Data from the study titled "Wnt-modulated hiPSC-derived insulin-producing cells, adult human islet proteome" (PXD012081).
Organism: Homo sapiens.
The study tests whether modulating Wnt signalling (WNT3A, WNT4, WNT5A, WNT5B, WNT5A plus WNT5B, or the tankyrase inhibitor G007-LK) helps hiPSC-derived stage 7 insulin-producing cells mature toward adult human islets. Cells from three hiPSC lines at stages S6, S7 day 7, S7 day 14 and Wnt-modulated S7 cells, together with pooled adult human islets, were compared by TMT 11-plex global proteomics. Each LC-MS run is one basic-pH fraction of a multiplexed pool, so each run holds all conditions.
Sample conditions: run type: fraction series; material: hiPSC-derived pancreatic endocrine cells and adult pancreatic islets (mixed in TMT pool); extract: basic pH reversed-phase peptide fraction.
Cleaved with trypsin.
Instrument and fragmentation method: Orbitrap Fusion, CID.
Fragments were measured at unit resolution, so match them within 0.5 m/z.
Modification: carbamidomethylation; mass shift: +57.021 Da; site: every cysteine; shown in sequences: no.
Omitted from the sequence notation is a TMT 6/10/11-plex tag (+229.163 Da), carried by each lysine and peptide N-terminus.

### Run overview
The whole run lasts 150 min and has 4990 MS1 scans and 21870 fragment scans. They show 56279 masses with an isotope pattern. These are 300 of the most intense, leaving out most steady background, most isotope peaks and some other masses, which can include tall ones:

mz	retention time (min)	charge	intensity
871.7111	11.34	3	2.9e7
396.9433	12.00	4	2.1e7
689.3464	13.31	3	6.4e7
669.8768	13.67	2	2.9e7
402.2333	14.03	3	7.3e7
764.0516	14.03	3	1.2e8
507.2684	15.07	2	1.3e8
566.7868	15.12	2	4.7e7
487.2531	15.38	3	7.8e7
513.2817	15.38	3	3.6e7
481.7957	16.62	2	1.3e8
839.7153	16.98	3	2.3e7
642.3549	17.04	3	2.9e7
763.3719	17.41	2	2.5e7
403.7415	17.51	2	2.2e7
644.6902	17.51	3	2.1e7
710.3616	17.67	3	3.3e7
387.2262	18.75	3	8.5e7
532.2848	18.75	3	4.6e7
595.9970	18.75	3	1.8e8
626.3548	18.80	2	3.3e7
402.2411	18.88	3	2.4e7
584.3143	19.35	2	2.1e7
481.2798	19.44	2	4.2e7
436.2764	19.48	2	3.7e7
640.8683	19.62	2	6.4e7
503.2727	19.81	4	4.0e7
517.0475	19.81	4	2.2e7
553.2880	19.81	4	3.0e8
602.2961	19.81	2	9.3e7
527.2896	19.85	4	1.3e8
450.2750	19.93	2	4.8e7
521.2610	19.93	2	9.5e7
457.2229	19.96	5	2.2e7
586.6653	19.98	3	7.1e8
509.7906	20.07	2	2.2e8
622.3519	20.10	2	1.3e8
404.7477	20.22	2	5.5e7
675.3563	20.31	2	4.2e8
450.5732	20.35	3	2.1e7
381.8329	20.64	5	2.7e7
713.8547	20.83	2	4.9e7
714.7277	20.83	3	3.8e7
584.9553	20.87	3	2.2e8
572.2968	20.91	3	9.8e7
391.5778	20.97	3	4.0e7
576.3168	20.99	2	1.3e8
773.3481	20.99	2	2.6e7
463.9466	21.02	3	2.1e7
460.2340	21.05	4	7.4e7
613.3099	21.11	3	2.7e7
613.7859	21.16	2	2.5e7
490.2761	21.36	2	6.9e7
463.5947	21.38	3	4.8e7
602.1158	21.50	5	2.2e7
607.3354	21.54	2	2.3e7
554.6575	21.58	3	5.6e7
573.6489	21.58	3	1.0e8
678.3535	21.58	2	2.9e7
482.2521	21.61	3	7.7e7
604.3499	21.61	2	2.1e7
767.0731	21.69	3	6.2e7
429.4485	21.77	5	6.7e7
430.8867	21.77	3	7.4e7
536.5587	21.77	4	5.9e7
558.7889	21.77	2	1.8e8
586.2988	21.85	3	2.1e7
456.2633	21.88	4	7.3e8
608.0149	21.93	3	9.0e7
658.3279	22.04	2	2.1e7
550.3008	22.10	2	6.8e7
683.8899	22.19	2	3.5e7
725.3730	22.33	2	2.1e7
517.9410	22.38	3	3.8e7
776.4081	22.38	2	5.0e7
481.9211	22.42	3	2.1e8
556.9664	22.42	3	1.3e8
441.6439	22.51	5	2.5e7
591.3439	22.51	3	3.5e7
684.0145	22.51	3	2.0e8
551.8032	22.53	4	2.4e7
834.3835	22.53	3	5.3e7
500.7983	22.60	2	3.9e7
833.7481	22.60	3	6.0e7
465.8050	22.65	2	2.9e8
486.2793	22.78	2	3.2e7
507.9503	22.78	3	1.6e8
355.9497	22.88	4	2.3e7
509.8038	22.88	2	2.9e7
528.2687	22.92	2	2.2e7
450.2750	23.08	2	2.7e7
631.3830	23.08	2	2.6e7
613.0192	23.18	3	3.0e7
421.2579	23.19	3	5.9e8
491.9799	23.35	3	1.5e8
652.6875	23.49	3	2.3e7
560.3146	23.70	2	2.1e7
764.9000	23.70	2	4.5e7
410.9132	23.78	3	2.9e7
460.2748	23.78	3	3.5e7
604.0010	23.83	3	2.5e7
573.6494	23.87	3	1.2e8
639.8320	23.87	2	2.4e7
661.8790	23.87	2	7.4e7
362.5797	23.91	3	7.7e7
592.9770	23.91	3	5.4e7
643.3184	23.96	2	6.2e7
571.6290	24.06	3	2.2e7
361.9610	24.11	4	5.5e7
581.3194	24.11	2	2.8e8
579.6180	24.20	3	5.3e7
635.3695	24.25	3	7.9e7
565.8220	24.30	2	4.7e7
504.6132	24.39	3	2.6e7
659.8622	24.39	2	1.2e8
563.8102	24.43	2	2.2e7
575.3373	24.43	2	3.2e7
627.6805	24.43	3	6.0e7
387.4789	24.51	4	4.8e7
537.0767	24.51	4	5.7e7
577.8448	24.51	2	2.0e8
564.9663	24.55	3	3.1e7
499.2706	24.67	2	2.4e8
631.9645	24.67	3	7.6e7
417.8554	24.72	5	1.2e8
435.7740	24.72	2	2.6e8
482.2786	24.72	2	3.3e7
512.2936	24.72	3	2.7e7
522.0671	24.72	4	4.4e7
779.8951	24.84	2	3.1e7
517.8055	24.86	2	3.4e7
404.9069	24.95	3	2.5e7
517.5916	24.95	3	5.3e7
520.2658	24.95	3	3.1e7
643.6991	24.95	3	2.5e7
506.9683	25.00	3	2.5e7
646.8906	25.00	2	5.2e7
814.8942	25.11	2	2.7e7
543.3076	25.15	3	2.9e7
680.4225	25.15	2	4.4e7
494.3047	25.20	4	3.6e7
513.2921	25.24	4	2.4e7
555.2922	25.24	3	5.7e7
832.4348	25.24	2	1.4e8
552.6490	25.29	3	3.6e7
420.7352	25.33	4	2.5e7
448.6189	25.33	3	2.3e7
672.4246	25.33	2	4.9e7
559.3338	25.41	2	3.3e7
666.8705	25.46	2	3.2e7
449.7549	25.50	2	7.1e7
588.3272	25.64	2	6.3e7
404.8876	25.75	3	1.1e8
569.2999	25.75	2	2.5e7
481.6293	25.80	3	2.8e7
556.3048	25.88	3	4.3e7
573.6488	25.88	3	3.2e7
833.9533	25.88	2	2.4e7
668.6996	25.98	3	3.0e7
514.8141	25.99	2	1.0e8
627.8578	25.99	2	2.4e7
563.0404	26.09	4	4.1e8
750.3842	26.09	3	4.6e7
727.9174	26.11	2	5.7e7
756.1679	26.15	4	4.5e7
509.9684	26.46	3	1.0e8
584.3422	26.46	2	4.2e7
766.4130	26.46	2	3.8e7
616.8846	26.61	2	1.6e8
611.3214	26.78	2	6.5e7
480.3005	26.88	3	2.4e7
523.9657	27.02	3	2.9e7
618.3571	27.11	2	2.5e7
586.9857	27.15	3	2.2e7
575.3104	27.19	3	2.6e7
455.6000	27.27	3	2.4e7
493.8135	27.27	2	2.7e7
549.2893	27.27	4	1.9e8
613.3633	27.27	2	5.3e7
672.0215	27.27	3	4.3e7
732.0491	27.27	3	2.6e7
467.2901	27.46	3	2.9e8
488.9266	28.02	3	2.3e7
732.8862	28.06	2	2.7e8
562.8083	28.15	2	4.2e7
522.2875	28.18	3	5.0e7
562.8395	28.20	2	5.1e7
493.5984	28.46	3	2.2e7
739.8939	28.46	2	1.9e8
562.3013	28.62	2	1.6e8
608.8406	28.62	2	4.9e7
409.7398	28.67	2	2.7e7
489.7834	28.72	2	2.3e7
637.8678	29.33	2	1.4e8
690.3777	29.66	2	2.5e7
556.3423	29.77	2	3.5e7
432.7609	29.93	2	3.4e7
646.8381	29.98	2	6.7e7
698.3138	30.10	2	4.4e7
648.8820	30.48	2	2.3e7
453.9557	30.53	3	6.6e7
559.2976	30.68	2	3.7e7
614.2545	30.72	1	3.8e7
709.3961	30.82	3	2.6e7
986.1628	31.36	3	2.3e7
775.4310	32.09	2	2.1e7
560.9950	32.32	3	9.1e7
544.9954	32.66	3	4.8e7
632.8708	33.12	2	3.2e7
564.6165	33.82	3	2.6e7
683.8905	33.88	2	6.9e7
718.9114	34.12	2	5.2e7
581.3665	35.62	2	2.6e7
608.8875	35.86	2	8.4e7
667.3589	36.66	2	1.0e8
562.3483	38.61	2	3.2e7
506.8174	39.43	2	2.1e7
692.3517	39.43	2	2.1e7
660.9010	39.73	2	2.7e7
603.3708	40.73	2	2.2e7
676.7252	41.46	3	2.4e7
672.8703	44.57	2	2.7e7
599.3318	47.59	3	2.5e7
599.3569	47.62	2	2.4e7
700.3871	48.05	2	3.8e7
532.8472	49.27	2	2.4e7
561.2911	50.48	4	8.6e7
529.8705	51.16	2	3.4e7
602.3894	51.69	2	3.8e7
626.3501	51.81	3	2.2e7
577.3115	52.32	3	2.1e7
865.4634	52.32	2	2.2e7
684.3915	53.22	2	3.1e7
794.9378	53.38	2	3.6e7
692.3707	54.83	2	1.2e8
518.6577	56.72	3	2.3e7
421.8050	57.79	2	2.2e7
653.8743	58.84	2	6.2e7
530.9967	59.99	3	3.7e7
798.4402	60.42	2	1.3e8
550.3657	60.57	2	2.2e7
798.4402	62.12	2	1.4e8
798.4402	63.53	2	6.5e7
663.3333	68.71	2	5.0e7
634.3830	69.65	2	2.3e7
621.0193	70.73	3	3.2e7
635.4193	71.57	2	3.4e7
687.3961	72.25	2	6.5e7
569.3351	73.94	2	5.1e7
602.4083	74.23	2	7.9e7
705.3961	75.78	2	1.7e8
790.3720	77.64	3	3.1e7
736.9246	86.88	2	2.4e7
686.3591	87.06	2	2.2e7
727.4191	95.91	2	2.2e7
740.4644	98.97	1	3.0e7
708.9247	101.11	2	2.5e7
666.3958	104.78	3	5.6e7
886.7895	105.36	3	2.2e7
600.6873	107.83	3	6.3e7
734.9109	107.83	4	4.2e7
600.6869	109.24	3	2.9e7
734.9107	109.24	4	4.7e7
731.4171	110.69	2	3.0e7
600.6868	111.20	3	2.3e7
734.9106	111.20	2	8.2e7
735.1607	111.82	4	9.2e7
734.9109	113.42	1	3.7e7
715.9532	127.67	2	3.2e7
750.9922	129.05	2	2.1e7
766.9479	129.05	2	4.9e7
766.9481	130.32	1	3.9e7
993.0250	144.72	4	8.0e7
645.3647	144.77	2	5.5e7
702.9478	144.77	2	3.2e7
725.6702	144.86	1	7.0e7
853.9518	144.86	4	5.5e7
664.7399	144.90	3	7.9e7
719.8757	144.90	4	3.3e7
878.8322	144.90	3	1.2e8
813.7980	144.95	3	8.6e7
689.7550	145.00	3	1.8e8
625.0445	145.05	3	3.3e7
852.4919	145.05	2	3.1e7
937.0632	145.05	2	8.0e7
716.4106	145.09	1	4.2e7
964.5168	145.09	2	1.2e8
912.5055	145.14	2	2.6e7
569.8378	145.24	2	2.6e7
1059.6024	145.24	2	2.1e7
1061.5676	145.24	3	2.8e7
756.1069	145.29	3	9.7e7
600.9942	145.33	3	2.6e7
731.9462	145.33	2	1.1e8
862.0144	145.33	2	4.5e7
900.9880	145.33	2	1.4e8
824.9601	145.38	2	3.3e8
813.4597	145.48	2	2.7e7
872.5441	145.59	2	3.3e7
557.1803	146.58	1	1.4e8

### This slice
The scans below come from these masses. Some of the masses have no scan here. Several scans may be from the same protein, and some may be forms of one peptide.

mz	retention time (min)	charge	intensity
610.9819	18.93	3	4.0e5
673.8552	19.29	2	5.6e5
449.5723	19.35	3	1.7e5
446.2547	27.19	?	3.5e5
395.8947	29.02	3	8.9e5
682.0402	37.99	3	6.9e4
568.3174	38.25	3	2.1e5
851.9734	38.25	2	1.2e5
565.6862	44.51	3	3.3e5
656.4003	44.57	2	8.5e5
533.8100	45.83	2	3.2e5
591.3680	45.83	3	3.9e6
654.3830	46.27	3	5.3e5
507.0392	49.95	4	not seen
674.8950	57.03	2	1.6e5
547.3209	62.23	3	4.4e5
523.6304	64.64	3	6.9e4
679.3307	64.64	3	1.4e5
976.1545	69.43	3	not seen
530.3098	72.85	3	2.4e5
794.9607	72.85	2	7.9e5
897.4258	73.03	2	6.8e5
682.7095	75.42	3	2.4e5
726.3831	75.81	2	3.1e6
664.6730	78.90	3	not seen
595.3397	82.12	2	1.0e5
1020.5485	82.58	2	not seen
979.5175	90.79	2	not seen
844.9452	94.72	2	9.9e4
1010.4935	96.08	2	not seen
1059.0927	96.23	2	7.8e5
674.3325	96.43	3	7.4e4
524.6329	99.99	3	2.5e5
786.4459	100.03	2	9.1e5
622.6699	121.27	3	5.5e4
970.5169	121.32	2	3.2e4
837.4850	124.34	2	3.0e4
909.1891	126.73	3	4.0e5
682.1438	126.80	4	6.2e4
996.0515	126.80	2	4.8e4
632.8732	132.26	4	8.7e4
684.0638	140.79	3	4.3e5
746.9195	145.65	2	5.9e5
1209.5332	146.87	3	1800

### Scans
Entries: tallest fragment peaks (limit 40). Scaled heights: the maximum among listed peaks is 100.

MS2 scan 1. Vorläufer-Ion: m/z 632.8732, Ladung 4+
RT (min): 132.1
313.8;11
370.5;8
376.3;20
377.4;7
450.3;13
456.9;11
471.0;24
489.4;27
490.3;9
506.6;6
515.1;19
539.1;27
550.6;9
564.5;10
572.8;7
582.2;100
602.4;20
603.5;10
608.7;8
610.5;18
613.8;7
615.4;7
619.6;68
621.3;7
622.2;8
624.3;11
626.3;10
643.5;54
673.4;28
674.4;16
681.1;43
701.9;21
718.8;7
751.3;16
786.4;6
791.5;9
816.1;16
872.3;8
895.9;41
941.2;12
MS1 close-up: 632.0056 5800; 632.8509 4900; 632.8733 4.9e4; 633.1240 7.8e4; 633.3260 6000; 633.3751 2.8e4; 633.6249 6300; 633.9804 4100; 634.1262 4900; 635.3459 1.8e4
Annotation: y1 (376.3) | y2 (489.4) | y3 (602.4) | y4 (673.4) | y5 (786.4) | y8^2 (701.9) | y9^2 (751.3) | y11^2 (895.9) | b4 (626.3) | b4^2 (313.8) | b5^2 (370.5) | b6^2 (450.3) | b7^2 (515.1) | b8^2 (564.5) | b12^3 (619.6) | b13^3 (643.5) | y13^3 or b14^3 (681.1) | y1 isotope (377.4) | y2 isotope (490.3) | y3 isotope (603.5) | y4 isotope (674.4)
Peptide candidates:
- ATSHICEVEKEIALLK - confident
Protein: CAP-Gly domain-containing linker protein 2 (CLIP2, Q9UDT6)

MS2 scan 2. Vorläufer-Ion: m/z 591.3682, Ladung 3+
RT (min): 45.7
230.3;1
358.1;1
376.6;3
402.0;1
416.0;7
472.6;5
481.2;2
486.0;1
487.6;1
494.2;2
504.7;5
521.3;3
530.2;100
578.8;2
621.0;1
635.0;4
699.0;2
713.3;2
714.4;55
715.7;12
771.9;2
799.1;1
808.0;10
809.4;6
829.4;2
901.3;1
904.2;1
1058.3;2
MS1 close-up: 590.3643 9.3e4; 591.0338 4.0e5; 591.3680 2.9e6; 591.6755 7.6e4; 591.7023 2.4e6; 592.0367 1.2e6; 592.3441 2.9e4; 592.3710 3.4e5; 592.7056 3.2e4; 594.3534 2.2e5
Annotation: no ion series assigned
Peptide candidates: no peptide assigned

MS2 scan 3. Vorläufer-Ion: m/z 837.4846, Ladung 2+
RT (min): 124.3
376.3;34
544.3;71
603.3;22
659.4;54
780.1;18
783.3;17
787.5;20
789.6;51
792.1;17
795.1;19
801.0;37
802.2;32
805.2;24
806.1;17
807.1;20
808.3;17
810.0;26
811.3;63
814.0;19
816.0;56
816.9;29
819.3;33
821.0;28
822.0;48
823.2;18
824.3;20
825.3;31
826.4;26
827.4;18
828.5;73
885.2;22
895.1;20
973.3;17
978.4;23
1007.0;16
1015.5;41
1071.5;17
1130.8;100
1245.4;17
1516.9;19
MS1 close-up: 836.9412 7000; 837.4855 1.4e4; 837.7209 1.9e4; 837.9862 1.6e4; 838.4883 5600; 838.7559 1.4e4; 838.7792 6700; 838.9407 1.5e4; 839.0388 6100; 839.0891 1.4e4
Annotation: y1 (376.3) | y3 (603.3) | y4 (789.6) | y6 (1015.5) | y7 (1130.8) | b3 (544.3) | b4 (659.4) | b6 (885.2) | b7 (1071.5) | precursor-H2O^2 (828.5)
Peptide candidates:
- AQN[Deamidated]DLIWNIK - fairly confident
Protein: Poly [ADP-ribose] polymerase 1 (PARP1, P09874)

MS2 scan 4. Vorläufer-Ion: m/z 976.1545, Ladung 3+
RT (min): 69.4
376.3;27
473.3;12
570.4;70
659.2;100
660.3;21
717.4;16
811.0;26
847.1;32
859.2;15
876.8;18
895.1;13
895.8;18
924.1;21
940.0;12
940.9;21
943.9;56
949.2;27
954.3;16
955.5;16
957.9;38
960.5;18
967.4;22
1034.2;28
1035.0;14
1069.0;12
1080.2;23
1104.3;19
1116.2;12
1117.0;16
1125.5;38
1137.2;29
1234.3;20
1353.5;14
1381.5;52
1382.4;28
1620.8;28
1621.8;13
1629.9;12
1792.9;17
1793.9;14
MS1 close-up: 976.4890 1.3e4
Annotation: y6 (659.2) | y8 (859.2) | y17^2 (847.1) | y18^2 (895.8) | b9 (1080.2) | b10 (1137.2) | b11 (1234.3) | b18^2 (949.2) | b20^2 (1034.2) | y9-H2O (954.3) | b21-H2O^2 (1069.0) | b22-H2O^2 (1125.5) | y19^2 or a8 (924.1) | y6 isotope (660.3)
Peptide candidates:
- GDIGP[Oxidation]P[Oxidation]GPQGPP[Oxidation]GPQGPNGLSIP[Oxidation]GEQGR - doubtful
- GDIGPP[Oxidation]GP[Oxidation]QGPP[Oxidation]GPQGPNGLSIP[Oxidation]GEQGR - doubtful
Protein: Collagen alpha-1(XII) chain (COL12A1, Q99715), if the peptide is right

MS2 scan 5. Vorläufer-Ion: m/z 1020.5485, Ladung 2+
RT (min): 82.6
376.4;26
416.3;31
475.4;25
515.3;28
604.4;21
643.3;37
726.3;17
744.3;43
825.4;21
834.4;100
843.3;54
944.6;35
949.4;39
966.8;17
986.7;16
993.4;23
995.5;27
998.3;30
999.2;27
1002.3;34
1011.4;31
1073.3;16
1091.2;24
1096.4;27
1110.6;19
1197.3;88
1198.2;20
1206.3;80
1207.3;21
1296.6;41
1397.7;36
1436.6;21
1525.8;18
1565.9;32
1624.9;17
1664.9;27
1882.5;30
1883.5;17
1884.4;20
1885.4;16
Annotation: y1 (376.4) | y2 (475.4) | y3 (604.4) | y5 (834.4) | y6 (949.4) | y7 (1096.4) | y8 (1197.3) | y9 (1296.6) | y10 (1397.7) | y11 (1525.8) | y12 (1624.9) | b2 (416.3) | b3 (515.3) | b4 (643.3) | b5 (744.3) | b6 (843.3) | b7 (944.6) | b11 (1436.6) | b12 (1565.9) | b13 (1664.9) | b5-H2O (726.3) | b6-H2O (825.4) | precursor-H2O^2 (1011.4) | y8 isotope (1198.2)
Peptide candidates:
- GEVQTVTFDTEEVK - confident
Protein: Collagen alpha-1(XII) chain (COL12A1, Q99715)

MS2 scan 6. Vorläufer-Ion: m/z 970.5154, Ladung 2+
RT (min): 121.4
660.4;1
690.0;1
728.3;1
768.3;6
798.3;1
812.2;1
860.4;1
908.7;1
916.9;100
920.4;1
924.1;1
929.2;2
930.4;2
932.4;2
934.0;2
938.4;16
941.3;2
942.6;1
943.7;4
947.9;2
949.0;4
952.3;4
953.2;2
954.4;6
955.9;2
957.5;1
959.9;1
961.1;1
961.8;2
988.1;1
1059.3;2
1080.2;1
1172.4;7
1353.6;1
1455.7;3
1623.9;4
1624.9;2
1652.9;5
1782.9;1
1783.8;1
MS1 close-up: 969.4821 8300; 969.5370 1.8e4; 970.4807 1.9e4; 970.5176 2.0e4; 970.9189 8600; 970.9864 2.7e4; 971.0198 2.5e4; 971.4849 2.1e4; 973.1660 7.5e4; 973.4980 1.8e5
Annotation: y9 (1059.3) | y10 (1172.4) | y13 (1455.7) | y15 (1623.9) | b6 (768.3) | b8 (952.3) | b14 (1652.9) | b8 isotope (953.2) | y15 isotope (1624.9)
Peptide candidates:
- SPAPADIAQTVQEDLR - confident
Protein: Ras GTPase-activating protein-binding protein 1 (G3BP1, Q13283)

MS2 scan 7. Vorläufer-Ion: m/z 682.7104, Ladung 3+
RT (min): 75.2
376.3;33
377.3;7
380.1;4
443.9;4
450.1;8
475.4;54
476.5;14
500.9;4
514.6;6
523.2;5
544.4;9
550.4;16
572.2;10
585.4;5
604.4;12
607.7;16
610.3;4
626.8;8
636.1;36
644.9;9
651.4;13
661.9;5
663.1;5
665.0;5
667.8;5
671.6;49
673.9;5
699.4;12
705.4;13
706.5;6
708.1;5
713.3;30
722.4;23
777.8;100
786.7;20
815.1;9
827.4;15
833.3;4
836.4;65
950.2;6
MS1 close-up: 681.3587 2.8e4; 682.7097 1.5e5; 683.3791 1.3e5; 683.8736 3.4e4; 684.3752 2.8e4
Annotation: y1 (376.3) | y2 (475.4) | y3 (604.4) | y4 (705.4) | y6 (833.3) | y10^2 (610.3) | b3 (585.4) | b4 (713.3) | b5 (827.4) | b8^2 (572.2) | b9^2 (607.7) | b10^2 (636.1) | b11^2 (671.6) | b13^2 (786.7) | b10-H2O^2 (626.8) | y1 isotope (377.3) | y2 isotope (476.5) | y4 isotope (706.5)
Peptide candidates:
- ELIQNAEDAGATEVK - confident
Protein: Sacsin (SACS, Q9NZJ4)

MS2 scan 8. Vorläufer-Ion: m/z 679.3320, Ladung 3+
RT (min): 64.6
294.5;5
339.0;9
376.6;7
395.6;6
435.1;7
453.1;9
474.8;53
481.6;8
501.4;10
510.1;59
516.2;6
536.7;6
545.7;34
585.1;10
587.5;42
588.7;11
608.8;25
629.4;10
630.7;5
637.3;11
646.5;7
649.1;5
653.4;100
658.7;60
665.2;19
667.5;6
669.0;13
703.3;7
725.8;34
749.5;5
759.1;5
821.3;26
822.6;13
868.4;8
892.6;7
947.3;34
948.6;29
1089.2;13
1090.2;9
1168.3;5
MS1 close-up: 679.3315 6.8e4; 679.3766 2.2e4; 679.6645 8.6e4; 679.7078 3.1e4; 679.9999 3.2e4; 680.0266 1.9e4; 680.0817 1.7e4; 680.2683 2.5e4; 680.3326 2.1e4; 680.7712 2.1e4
Annotation: y5 (703.3) | y7 (947.3) | b4^2 (339.0) | b9^2 (545.7) | b11^2 (667.5) | b10-H2O^2 (585.1) | b11-H2O^2 (658.7) | y8^2 or b8^2 (510.1)
Peptide candidates:
- GQNM[Oxidation]LDGGAPFYTTYR - tentative
Protein: Alpha-methylacyl-CoA racemase (AMACR, Q9UHK6), if the peptide is right

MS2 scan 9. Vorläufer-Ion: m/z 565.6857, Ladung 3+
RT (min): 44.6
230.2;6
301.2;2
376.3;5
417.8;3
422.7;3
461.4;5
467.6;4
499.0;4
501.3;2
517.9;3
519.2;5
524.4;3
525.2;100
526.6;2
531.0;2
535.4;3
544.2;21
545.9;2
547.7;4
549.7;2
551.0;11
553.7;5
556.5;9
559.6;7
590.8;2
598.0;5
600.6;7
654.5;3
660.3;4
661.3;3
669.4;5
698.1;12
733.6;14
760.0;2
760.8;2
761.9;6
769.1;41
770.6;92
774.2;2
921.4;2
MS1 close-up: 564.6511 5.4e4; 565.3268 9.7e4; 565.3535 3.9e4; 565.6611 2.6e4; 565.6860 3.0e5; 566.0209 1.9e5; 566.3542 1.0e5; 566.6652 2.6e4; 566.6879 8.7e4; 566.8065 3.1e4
Annotation: y1 (376.3) | y2 (733.6) | y3^2 (417.8) | y4^2 (461.4) | y5^2 (517.9) | y6^2 (598.0) | y7^2 (654.5) | y8^2 (698.1) | b1 (301.2) | b3 (501.3) | b8^2 (660.3)
Peptide candidates:
- ASLCISTKK - fairly confident
Protein: Poly [ADP-ribose] polymerase 1 (PARP1, P09874)

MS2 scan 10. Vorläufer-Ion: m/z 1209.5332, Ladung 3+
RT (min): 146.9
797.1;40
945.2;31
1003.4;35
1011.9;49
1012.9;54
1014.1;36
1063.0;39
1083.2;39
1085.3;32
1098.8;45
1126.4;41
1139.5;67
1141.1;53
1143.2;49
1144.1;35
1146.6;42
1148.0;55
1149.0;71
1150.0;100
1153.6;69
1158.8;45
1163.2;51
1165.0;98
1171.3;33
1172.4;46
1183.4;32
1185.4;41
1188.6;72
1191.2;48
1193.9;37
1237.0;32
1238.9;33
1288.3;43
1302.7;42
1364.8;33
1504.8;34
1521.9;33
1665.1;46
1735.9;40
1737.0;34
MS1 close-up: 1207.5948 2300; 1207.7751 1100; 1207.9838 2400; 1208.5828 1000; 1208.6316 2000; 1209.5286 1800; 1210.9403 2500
Annotation: b12 (1521.9)
Peptide candidates:
- SFVEVNEEGTEAAAASSCFVVAECCM[Oxidation]ESGPR isolated at M+1 - tentative
- SFVEVNEEGTEAAAASSCFVVAECCMESGP[Oxidation]R isolated at M+1 - doubtful
Protein: Serpin B9 (SERPINB9, P50453), if the peptide is right

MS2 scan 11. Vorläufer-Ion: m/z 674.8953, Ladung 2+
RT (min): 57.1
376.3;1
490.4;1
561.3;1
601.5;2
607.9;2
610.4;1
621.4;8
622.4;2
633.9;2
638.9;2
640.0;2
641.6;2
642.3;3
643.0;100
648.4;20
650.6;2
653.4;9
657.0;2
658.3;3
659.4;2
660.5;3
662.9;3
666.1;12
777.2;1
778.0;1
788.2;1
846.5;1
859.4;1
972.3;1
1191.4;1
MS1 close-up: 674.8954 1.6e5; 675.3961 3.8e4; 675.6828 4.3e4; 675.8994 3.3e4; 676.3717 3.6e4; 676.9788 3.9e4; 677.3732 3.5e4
Annotation: b6 (846.5) | y6-NH3 (658.3) | precursor-H2O^2 (666.1)
Peptide candidates:
- M[Oxidation]LAITANTLR - leaning
Protein: Dynamin-like GTPase OPA1, mitochondrial (OPA1, O60313), if the peptide is right

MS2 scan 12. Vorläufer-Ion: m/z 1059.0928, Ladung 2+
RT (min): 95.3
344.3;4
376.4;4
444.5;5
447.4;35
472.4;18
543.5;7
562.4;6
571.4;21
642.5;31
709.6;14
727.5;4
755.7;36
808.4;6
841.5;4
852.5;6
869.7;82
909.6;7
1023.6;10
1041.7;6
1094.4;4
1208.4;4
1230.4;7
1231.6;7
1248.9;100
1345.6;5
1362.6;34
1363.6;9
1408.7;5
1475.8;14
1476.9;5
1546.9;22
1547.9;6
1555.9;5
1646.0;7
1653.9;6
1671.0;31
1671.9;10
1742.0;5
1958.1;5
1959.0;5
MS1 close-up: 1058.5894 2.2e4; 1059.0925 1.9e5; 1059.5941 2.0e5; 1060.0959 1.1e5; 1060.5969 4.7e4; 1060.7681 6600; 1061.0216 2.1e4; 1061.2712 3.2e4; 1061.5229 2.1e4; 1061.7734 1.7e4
Annotation: y1 (376.4) | y2 (447.4) | y3 (562.4) | y4 (709.6) | y5 (808.4) | y6 (909.6) | y7 (1023.6) | y9 (1248.9) | y10 (1362.6) | y11 (1475.8) | y12 (1546.9) | y13 (1646.0) | b1 (344.3) | b2 (472.4) | b3 (571.4) | b4 (642.5) | b5 (755.7) | b6 (869.7) | b11 (1408.7) | b12 (1555.9) | b13 (1671.0) | b14 (1742.0) | b6-NH3 (852.5) | b13-NH3 (1653.9) | a2 (444.5) | a3 (543.5) | a5 (727.5) | a6 (841.5) | y10 isotope (1363.6) | y11 isotope (1476.9) | y12 isotope (1547.9) | b13 isotope (1671.9)
Peptide candidates:
- NQVALNPQNTVFDAK - confident
Protein: Heat shock 70 kDa protein 1A (HSPA1A, P0DMV8)

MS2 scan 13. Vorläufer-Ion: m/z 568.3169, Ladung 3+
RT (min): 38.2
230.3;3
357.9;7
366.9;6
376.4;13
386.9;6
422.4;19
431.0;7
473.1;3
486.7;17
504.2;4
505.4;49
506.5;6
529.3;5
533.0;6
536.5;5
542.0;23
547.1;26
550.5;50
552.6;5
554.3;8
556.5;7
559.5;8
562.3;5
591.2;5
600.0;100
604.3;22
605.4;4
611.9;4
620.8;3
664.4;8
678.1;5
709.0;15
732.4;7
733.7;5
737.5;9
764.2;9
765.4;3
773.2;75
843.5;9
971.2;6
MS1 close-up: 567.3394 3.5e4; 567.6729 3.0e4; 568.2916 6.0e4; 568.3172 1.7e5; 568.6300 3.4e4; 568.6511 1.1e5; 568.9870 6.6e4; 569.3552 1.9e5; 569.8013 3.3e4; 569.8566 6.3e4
Annotation: y1 (376.4) | y2 (505.4) | y3 (604.3) | y4 (732.4) | y4^2 (366.9) | y5^2 (431.0) | b3 (529.3) | b5^2 (386.9) | b6 (843.5) | b6^2 (422.4) | b7^2 (486.7) | b8^2 (550.5) | b9^2 (600.0) | b10^2 (664.4) | y2 isotope (506.5) | y3 isotope (605.4)
Peptide candidates:
- DALDQAQQVEK - confident
Protein: CAP-Gly domain-containing linker protein 2 (CLIP2, Q9UDT6)

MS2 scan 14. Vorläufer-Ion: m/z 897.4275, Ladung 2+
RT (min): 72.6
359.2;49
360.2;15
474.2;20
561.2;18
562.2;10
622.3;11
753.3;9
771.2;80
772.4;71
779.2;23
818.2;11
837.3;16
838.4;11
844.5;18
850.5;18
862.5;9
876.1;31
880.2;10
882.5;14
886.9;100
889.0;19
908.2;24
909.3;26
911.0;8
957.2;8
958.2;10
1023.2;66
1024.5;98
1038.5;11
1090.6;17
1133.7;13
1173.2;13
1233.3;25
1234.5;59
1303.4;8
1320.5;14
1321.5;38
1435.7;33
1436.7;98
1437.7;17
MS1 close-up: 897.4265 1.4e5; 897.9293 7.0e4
Annotation: y3 (359.2) | y4 (474.2) | y5 (561.2) | y7 (771.2) | y9 (957.2) | b4 (622.3) | b6 (837.3) | b7 (908.2) | b8 (1023.2) | b10 (1233.3) | b11 (1320.5) | b12 (1435.7) | y7-H2O (753.3) | b11-NH3 (1303.4) | y3 isotope (360.2) | b6 isotope (838.4)
Peptide candidates:
- SFSASQADPLSDPDQ - confident
Protein: Pro-glucagon (GCG, P01275)

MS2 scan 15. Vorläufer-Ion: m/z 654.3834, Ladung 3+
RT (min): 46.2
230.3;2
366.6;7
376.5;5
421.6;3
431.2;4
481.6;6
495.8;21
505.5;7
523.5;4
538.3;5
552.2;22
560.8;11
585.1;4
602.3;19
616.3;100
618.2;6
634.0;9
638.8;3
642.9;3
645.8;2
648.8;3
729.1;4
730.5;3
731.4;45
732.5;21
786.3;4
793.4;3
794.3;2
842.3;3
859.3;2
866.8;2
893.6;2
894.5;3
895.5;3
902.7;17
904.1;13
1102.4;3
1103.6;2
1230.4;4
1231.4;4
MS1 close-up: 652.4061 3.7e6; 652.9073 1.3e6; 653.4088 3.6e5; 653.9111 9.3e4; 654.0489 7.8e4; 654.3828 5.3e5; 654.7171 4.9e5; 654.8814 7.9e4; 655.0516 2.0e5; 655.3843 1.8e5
Annotation: y3 (634.0) | y4 (731.4) | y5 (859.3) | b4^2 (495.8) | b5^2 (552.2) | b6^2 (616.3) | b8^2 (729.1) | b9^2 (793.4) | y4 isotope (732.5)
Peptide candidates:
- KLCELQPEEK - confident
Protein: DNA polymerase delta subunit 2 (POLD2, P49005)

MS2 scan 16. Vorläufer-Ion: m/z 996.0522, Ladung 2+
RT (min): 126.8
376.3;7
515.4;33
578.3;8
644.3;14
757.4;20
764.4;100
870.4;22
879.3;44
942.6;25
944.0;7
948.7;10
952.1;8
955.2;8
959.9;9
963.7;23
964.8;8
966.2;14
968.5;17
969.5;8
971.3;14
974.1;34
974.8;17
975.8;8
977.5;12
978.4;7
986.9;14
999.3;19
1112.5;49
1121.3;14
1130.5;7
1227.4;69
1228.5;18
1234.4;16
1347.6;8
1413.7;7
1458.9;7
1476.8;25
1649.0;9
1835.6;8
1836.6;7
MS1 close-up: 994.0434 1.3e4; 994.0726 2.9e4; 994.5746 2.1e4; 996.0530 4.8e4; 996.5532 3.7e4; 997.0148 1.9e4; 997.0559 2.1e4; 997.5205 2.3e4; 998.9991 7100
Annotation: y1 (376.3) | y3 (578.3) | y5 (764.4) | y6 (879.3) | y8 (1121.3) | y9 (1234.4) | y10 (1347.6) | y11 (1476.8) | y13 (1649.0) | b3 (515.4) | b4 (644.3) | b5 (757.4) | b6 (870.4) | b7 (999.3) | b8 (1112.5) | b9 (1227.4) | b11 (1413.7) | y11-H2O (1458.9) | precursor-H2O^2 (986.9) | b9 isotope (1228.5)
Peptide candidates:
- IGDEILEIN[Deamidated]GETTK - confident
Protein: Membrane-associated guanylate kinase, WW and PDZ domain-containing protein 1 (MAGI1, Q96QZ7)

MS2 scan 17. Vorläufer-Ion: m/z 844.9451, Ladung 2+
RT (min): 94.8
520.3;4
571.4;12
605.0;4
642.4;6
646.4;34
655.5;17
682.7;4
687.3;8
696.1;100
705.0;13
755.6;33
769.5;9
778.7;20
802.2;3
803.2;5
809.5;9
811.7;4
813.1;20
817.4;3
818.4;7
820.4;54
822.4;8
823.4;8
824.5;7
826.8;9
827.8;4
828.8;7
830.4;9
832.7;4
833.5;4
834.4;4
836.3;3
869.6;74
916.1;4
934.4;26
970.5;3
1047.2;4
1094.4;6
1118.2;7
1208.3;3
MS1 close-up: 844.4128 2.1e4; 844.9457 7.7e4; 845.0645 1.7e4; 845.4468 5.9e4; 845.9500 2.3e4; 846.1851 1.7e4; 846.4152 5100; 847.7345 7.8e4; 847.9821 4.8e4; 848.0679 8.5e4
Compared with scan 12, the neutral mass is about 428.30 Da lighter. The peaks in common include that scan's b3, b4, b5 and b6. Moved by the same mass: that scan's y9 to 820.4 (y7 here), y10 to 934.4 (y8 here).
Annotation: y7 (820.4) | y8 (934.4) | b3 (571.4) | b4 (642.4) | b5 (755.6) | b6 (869.6) | b8 (1094.4)
Peptide candidates:
- NQVALNPQNTVFD - confident
Protein: Heat shock 70 kDa protein 1A (HSPA1A, P0DMV8)

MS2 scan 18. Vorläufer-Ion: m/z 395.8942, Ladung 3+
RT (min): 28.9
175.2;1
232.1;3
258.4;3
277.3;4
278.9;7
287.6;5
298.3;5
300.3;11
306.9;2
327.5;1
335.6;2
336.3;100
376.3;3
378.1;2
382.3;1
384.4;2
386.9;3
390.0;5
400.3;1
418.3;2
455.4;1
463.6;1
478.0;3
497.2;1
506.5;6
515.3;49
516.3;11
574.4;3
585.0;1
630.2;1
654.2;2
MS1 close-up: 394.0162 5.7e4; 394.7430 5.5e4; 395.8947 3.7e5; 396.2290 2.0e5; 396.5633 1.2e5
Annotation: y2 (232.1) | y3 (418.3) | y4 (515.3) | y4^2 (258.4) | b3^2 (278.9) | b4^2 (336.3) | b6^2 (478.0) | b7^2 (506.5) | y4 isotope (516.3)
Peptide candidates:
- GLRDPWGR - confident
Protein: NADH dehydrogenase [ubiquinone] 1 beta subcomplex subunit 3 (NDUFB3, O43676)

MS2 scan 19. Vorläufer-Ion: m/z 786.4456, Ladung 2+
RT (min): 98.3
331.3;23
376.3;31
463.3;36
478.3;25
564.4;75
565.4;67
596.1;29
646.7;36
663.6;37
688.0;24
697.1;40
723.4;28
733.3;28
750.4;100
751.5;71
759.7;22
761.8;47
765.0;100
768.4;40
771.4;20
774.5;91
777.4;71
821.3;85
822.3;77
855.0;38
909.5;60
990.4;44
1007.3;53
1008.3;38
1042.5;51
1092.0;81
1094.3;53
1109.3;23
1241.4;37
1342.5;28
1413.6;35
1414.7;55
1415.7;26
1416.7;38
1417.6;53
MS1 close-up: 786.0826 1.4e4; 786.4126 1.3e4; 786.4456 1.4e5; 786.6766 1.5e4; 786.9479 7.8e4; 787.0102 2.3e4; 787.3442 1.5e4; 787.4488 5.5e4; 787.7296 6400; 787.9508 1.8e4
Annotation: y1 (376.3) | y2 (463.3) | y3 (564.4) | y4 (663.6) | y5 (750.4) | y6 (821.3) | y7 (1007.3) | y8 (1094.3) | y9 (1241.4) | b1 (331.3) | b2 (478.3) | b6 (909.5) | b8 (1109.3) | b4-H2O (733.3) | a4 (723.4) | precursor-H2O^2 (777.4) | y7 isotope (1008.3)
Peptide candidates:
- TFSWASVTSK - confident
Protein: Ras GTPase-activating protein-binding protein 1 (G3BP1, Q13283)

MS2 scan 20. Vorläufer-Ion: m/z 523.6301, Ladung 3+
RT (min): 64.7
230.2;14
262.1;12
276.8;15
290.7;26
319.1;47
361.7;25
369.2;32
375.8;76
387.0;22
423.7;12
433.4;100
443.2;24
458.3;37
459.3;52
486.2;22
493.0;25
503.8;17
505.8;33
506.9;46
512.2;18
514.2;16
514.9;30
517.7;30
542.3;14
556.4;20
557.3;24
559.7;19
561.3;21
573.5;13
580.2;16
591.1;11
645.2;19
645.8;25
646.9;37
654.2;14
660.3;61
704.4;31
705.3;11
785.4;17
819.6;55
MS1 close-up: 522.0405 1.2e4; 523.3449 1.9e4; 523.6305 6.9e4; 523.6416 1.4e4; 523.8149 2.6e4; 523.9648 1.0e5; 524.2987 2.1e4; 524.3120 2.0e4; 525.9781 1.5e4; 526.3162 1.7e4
Annotation: y4 (458.3) | y5 (557.3) | y6 (704.4) | b2 (443.2) | b3 (580.2) | b3^2 (290.7) | b4^2 (319.1) | b5^2 (375.8) | b6^2 (433.4) | b7^2 (506.9) | b8^2 (556.4) | precursor-H2O^3 (517.7) | y6 isotope (705.3)
Peptide candidates:
- NVHGIN[Deamidated]FVSPVR - confident
Protein: Dipeptidyl peptidase 1 (CTSC, P53634)

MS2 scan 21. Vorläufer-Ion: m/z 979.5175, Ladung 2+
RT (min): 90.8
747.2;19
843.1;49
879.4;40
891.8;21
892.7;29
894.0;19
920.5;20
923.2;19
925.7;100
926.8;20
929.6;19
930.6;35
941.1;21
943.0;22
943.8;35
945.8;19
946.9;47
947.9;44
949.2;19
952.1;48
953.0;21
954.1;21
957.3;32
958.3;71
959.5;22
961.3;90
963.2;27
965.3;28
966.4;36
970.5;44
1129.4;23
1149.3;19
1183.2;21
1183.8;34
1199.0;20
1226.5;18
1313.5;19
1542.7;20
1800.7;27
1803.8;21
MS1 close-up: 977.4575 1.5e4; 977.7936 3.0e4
Annotation: y4 (747.2) | y6 (965.3) | y9 (1226.5) | y10 (1313.5) | y12 (1542.7) | precursor-H2O^2 (970.5)
Peptide candidates:
- WTQSSSSAFLEEK - fairly confident
Protein: Sacsin (SACS, Q9NZJ4)

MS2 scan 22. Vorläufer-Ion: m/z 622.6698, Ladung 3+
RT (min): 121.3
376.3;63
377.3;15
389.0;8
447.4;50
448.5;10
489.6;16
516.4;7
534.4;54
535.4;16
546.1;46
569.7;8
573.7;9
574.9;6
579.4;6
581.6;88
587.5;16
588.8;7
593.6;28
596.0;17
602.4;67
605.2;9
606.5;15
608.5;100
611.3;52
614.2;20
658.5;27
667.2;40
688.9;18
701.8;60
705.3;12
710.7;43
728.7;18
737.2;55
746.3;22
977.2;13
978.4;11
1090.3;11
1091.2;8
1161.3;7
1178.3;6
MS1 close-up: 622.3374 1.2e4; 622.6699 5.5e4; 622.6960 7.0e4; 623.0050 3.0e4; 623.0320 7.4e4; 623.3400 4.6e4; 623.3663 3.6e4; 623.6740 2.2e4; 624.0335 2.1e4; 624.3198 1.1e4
Annotation: y1 (376.3) | y2 (447.4) | y11^2 (688.9) | b3 (605.2) | b7^2 (489.6) | b11^2 (710.7) | b12^2 (746.3) | y4-NH3 (658.5) | b9-H2O^2 or b3-H2O (587.5) | y2 isotope (448.5)
Peptide candidates:
- M[Oxidation]LDGDVTDVVEAK - confident
Protein: Proprotein convertase subtilisin/kexin type 6 (PCSK6, P29122)

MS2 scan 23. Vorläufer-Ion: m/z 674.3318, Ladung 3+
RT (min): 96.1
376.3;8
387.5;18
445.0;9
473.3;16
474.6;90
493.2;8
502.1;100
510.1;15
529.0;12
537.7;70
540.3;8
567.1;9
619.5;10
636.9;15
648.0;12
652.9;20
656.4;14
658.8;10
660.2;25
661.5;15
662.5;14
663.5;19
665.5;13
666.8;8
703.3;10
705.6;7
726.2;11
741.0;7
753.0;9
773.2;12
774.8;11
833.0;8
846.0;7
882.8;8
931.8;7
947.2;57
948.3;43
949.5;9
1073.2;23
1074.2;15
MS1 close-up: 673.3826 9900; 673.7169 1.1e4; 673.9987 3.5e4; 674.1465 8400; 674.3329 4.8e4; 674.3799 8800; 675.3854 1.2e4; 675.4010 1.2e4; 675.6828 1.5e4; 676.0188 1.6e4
Annotation: y4 (540.3) | y5 (703.3) | y7 (947.2) | y7^2 (474.6) | y8^2 (510.1) | y10^2 (567.1) | b3 (529.0) | b4 (660.2) | b5 (773.2) | b8^2 (502.1) | b9 (1073.2) | b9^2 (537.7) | b12^2 (741.0) | y7 isotope (948.3) | b9 isotope (1074.2)
Peptide candidates:
- GQNMLDGGAPFYTTYR isolated at M+1 - confident
Protein: Alpha-methylacyl-CoA racemase (AMACR, Q9UHK6)

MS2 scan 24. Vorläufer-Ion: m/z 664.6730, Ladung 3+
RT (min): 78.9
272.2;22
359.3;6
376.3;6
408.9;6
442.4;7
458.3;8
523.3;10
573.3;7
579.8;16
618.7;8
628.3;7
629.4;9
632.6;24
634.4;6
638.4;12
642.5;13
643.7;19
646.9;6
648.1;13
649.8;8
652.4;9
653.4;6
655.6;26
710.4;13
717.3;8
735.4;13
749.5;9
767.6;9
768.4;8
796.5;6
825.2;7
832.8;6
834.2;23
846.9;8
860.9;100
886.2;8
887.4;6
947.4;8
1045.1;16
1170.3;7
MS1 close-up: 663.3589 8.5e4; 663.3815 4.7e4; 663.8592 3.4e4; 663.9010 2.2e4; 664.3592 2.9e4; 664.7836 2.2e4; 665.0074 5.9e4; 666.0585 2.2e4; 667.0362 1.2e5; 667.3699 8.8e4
Annotation: y2 (272.2) | y4 (458.3) | y5 (573.3) | y7 (825.2) | y9^2 (523.3) | y10^2 (579.8) | y11^2 (629.4) | y15^2 (832.8) | b4 (634.4) | b5 (735.4) | b6 (834.2) | b7 (947.4) | b12^2 (767.6) | b13^2 (796.5) | b14^2 (860.9) | b5-H2O (717.3) | y6 or b11^2 (710.4)
Peptide candidates:
- VASFTVIGYDHDGEPR - confident
Protein: E3 ubiquitin-protein ligase TRIM71 (TRIM71, Q2Q1W2)

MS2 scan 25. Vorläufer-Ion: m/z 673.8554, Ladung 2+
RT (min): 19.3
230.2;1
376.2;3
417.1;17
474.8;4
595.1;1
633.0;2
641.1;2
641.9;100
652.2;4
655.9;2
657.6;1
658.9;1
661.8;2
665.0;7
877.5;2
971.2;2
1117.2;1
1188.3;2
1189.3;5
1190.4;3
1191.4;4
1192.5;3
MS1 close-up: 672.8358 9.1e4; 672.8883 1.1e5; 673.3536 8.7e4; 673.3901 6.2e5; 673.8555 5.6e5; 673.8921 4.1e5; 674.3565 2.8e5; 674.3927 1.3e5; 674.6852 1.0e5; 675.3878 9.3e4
Annotation: y1 (376.2) | y3 (652.2) | precursor-H2O^2 (665.0)
Peptide candidates:
- SGFSSM[Oxidation]EK - fairly confident
Protein: Sacsin (SACS, Q9NZJ4)

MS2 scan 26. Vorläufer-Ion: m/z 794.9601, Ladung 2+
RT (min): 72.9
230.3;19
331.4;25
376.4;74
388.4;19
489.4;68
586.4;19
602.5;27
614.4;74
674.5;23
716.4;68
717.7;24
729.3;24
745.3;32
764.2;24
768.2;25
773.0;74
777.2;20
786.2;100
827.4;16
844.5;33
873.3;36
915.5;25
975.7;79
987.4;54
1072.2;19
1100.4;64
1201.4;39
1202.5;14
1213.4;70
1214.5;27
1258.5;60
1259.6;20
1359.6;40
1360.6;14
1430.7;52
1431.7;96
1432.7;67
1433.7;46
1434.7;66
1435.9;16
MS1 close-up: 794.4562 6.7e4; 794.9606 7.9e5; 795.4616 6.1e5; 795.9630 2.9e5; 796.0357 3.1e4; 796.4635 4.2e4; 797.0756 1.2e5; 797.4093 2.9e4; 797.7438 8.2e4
Annotation: y1 (376.4) | y2 (489.4) | y3 (602.5) | y4 (716.4) | y5 (844.5) | y6 (975.7) | y8 (1201.4) | y9 (1258.5) | b1 (331.4) | b2 (388.4) | b4 (614.4) | b5 (745.3) | b6 (873.3) | b7 (987.4) | b8 (1100.4) | b9 (1213.4) | y5-NH3 (827.4) | a4 (586.4) | precursor-H2O^2 (786.2) | y8 isotope (1202.5) | b9 isotope (1214.5) | y9 isotope (1259.6)
Peptide candidates:
- TGPEMQNILK - confident
Protein: Multiple inositol polyphosphate phosphatase 1 (MINPP1, Q9UNW1)

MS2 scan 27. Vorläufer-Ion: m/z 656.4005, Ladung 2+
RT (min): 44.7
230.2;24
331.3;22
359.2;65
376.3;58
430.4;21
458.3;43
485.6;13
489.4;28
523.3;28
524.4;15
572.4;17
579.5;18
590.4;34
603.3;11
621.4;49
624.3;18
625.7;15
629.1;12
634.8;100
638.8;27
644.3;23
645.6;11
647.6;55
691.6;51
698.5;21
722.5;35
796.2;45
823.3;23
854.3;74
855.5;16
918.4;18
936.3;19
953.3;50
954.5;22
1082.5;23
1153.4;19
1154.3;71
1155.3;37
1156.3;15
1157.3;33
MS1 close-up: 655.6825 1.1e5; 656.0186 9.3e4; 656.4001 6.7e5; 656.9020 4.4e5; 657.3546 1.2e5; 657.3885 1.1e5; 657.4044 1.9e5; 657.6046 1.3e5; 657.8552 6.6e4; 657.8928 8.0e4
Annotation: y1 (376.3) | y2 (489.4) | y3 (590.4) | y4 (691.6) | b1 (359.2) | b2 (458.3) | b3 (621.4) | b4 (722.5) | b5 (823.3) | y3-H2O (572.4) | b3-H2O (603.3) | a1 (331.3) | a2 (430.4) | precursor-H2O^2 (647.6)
Peptide candidates:
- EVYTTLK - confident
Protein: Tyrosine 3-monooxygenase (TH, P07101)

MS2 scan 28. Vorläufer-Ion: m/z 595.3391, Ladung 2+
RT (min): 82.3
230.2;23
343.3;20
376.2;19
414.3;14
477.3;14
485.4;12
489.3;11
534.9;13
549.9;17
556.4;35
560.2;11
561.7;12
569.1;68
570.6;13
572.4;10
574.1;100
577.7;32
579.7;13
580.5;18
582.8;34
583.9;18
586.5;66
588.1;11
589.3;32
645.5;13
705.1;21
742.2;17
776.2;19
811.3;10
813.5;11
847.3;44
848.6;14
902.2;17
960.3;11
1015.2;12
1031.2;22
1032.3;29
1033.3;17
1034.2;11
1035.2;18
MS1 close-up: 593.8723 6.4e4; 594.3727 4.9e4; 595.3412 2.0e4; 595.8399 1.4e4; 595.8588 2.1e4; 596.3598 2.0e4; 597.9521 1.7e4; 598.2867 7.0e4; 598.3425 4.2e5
Annotation: y5 (705.1) | y6 (776.2) | y7 (847.3) | b1 (343.3) | b2 (414.3) | b3 (485.4) | b4 (556.4) | b5 (742.2) | b6 (902.2) | b7 (1015.2) | precursor-H2O^2 (586.5)
Peptide candidates:
- LAAAWCLR - confident
Protein: HEAT repeat-containing protein 5B (HEATR5B, Q9P2D3)

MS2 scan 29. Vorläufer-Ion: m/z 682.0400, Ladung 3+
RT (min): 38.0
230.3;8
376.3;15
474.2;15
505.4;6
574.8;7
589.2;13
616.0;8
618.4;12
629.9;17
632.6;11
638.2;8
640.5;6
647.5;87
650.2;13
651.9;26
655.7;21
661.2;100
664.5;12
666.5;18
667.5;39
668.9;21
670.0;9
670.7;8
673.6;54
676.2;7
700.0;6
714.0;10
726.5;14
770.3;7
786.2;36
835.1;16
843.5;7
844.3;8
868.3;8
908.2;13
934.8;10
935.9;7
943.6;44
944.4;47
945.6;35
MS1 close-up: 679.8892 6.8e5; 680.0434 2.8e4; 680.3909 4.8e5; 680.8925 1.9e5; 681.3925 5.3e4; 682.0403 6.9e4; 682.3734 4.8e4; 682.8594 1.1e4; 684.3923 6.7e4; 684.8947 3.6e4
Annotation: y1 (376.3) | y2 (505.4) | y3 (618.4) | y5 (868.3) | y9^2 (786.2) | y10^2 (843.5) | b2 (474.2) | b6^2 (589.2) | b7^2 (632.6) | b8^2 (714.0) | b9^2 (770.3) | b10^2 (835.1) | y7-H2O^2 (668.9) | precursor-H2O^3 (676.2)
Peptide candidates:
- EDSEKESYLEK - confident
Protein: Protein C3orf33 (C3orf33, Q6P1S2)

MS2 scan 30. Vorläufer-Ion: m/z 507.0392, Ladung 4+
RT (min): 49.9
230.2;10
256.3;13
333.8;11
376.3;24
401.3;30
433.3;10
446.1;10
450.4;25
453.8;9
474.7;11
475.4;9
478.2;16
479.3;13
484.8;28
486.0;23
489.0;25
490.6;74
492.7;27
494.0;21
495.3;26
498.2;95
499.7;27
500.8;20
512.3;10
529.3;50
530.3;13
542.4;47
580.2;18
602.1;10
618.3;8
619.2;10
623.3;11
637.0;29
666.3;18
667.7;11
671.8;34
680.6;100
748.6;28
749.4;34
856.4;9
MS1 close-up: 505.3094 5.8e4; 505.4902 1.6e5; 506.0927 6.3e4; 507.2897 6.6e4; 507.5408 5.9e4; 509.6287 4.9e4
Annotation: y3 (401.3) | y5 (666.3) | y5^2 (333.8) | y11^2 (667.7) | b5^2 (489.0) | b8^2 (637.0) | b9^2 (680.6) | b11^3 (542.4) | b12^3 (580.2) | y12^3 or b10^3 (499.7) | y4 or b2 (529.3)
Peptide candidates:
- WLYQRPQASHQLLR - confident
Protein: Uroporphyrinogen decarboxylase (UROD, P06132)

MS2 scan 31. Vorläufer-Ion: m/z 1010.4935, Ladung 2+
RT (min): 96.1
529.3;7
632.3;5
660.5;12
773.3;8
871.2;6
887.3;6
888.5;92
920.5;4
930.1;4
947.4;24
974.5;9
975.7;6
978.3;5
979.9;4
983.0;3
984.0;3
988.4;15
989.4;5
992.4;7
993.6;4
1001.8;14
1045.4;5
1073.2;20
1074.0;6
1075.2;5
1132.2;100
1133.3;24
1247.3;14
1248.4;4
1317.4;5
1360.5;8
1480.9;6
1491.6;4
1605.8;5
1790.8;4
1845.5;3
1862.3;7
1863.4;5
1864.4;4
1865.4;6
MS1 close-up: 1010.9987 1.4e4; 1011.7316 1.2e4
Annotation: y7 (947.4) | y9 (1075.2) | y10 (1132.2) | y11 (1247.3) | y12 (1360.5) | y13 (1491.6) | y14 (1605.8) | b3 (529.3) | b4 (660.5) | b5 (773.3) | b6 (888.5) | b9 (1073.2) | b11 (1317.4) | b6-NH3 (871.2) | a4 (632.3) | a8 (974.5) | a9 (1045.4) | y10 isotope (1133.3) | y11 isotope (1248.4)
Peptide candidates:
- GQNMLDGGAPFYTTYR - confident
Protein: Alpha-methylacyl-CoA racemase (AMACR, Q9UHK6)

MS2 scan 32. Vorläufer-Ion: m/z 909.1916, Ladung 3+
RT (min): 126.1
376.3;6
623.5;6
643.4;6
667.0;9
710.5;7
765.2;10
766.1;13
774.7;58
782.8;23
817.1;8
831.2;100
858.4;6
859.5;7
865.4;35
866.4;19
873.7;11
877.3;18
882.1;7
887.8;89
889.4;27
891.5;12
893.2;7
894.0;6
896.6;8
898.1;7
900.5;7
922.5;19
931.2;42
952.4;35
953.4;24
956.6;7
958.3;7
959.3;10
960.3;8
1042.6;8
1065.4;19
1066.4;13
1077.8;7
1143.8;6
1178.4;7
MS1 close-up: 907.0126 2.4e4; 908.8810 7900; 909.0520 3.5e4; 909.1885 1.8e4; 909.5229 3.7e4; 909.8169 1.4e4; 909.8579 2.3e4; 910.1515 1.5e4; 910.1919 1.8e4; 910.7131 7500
Annotation: y8 (865.4) | y9 (952.4) | y10 (1065.4) | b4 (900.5) | b7^2 (623.5) | b8^2 (667.0) | b9^2 (710.5) | b10^2 (774.7) | b11^2 (831.2) | b12^2 (887.8) | b13^2 (931.2) | b10-H2O^2 (765.2) | b13-NH3^2 or b13-H2O^2 (922.5) | y8 isotope (866.4) | y9 isotope (953.4) | y10 isotope (1066.4)
Peptide candidates:
- KALEESESSQLISPPLAQAIR - fairly confident
Protein: Lamina-associated polypeptide 2, isoform alpha (TMPO, P42166)

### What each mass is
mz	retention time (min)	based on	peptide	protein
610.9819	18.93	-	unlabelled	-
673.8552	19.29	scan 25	SGFSSM[Oxidation]EK	SACS
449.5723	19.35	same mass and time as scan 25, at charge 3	SGFSSM[Oxidation]EK	SACS
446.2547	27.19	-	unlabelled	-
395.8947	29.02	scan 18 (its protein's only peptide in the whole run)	GLRDPWGR	NDUFB3 (rests on one peptide)
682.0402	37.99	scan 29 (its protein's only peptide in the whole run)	EDSEKESYLEK	C3orf33 (rests on one peptide)
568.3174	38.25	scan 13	DALDQAQQVEK	CLIP2
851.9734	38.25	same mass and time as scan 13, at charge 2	DALDQAQQVEK	CLIP2
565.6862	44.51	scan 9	ASLCISTKK	PARP1
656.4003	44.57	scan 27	EVYTTLK	TH
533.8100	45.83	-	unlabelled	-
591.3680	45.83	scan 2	unlabelled	-
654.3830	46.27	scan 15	KLCELQPEEK	POLD2
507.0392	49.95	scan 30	WLYQRPQASHQLLR	UROD
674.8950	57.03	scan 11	M[Oxidation]LAITANTLR (uncertain)	OPA1, if the peptide is right
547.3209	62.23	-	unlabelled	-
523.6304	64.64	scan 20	NVHGIN[Deamidated]FVSPVR	CTSC
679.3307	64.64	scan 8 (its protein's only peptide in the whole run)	GQNM[Oxidation]LDGGAPFYTTYR (uncertain)	AMACR, if the peptide is right (rests on one peptide)
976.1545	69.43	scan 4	GDIGP[Oxidation]P[Oxidation]GPQGPP[Oxidation]GPQGPNGLSIP[Oxidation]GEQGR (only a guess)	COL12A1, if the peptide is right
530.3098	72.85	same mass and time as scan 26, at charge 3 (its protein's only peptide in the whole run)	TGPEMQNILK	MINPP1 (rests on one peptide)
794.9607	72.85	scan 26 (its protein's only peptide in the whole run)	TGPEMQNILK	MINPP1 (rests on one peptide)
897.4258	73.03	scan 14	SFSASQADPLSDPDQ	GCG
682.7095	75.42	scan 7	ELIQNAEDAGATEVK	SACS
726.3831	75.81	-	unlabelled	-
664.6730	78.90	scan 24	VASFTVIGYDHDGEPR	TRIM71
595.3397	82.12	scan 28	LAAAWCLR	HEATR5B
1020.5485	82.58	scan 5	GEVQTVTFDTEEVK	COL12A1
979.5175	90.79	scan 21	WTQSSSSAFLEEK	SACS
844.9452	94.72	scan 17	NQVALNPQNTVFD	HSPA1A
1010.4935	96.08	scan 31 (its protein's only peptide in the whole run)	GQNMLDGGAPFYTTYR	AMACR (rests on one peptide)
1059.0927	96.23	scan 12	NQVALNPQNTVFDAK	HSPA1A
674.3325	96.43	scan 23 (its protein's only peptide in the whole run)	GQNMLDGGAPFYTTYR isolated at M+1	AMACR (rests on one peptide)
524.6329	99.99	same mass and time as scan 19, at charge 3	TFSWASVTSK	G3BP1
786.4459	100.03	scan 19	TFSWASVTSK	G3BP1
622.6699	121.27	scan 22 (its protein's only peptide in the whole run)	M[Oxidation]LDGDVTDVVEAK	PCSK6 (rests on one peptide)
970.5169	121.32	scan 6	SPAPADIAQTVQEDLR	G3BP1
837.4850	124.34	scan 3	AQN[Deamidated]DLIWNIK	PARP1
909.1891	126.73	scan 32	KALEESESSQLISPPLAQAIR	TMPO
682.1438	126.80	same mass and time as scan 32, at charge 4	KALEESESSQLISPPLAQAIR	TMPO
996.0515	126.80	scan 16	IGDEILEIN[Deamidated]GETTK	MAGI1
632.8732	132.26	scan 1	ATSHICEVEKEIALLK	CLIP2
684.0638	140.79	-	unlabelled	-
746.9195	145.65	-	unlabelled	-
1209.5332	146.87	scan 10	SFVEVNEEGTEAAAASSCFVVAECCM[Oxidation]ESGPR isolated at M+1 (only a guess)	SERPINB9, if the peptide is right

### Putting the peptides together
- Scans 1 and 13: 2 peptides of CAP-Gly domain-containing linker protein 2 (CLIP2, Q9UDT6). These scans cover residues 385-400 and 999-1009 of its 1046 residues.
- Scans 3 and 9: 2 peptides of Poly [ADP-ribose] polymerase 1 (PARP1, P09874). These scans cover residues 240-249 and 426-434 of its 1014 residues.
- Scans 6 and 19: 2 peptides of Ras GTPase-activating protein-binding protein 1 (G3BP1, Q13283). These scans cover residues 232-257 of its 466 residues.
- Scans 7, 21 and 25: 3 peptides of Sacsin (SACS, Q9NZJ4). These scans cover residues 116-130, 2824-2831 and 3444-3456 of its 4579 residues.
- Scans 12 and 17: 2 peptides of Heat shock 70 kDa protein 1A (HSPA1A, P0DMV8). These scans cover residues 57-71 of its 641 residues.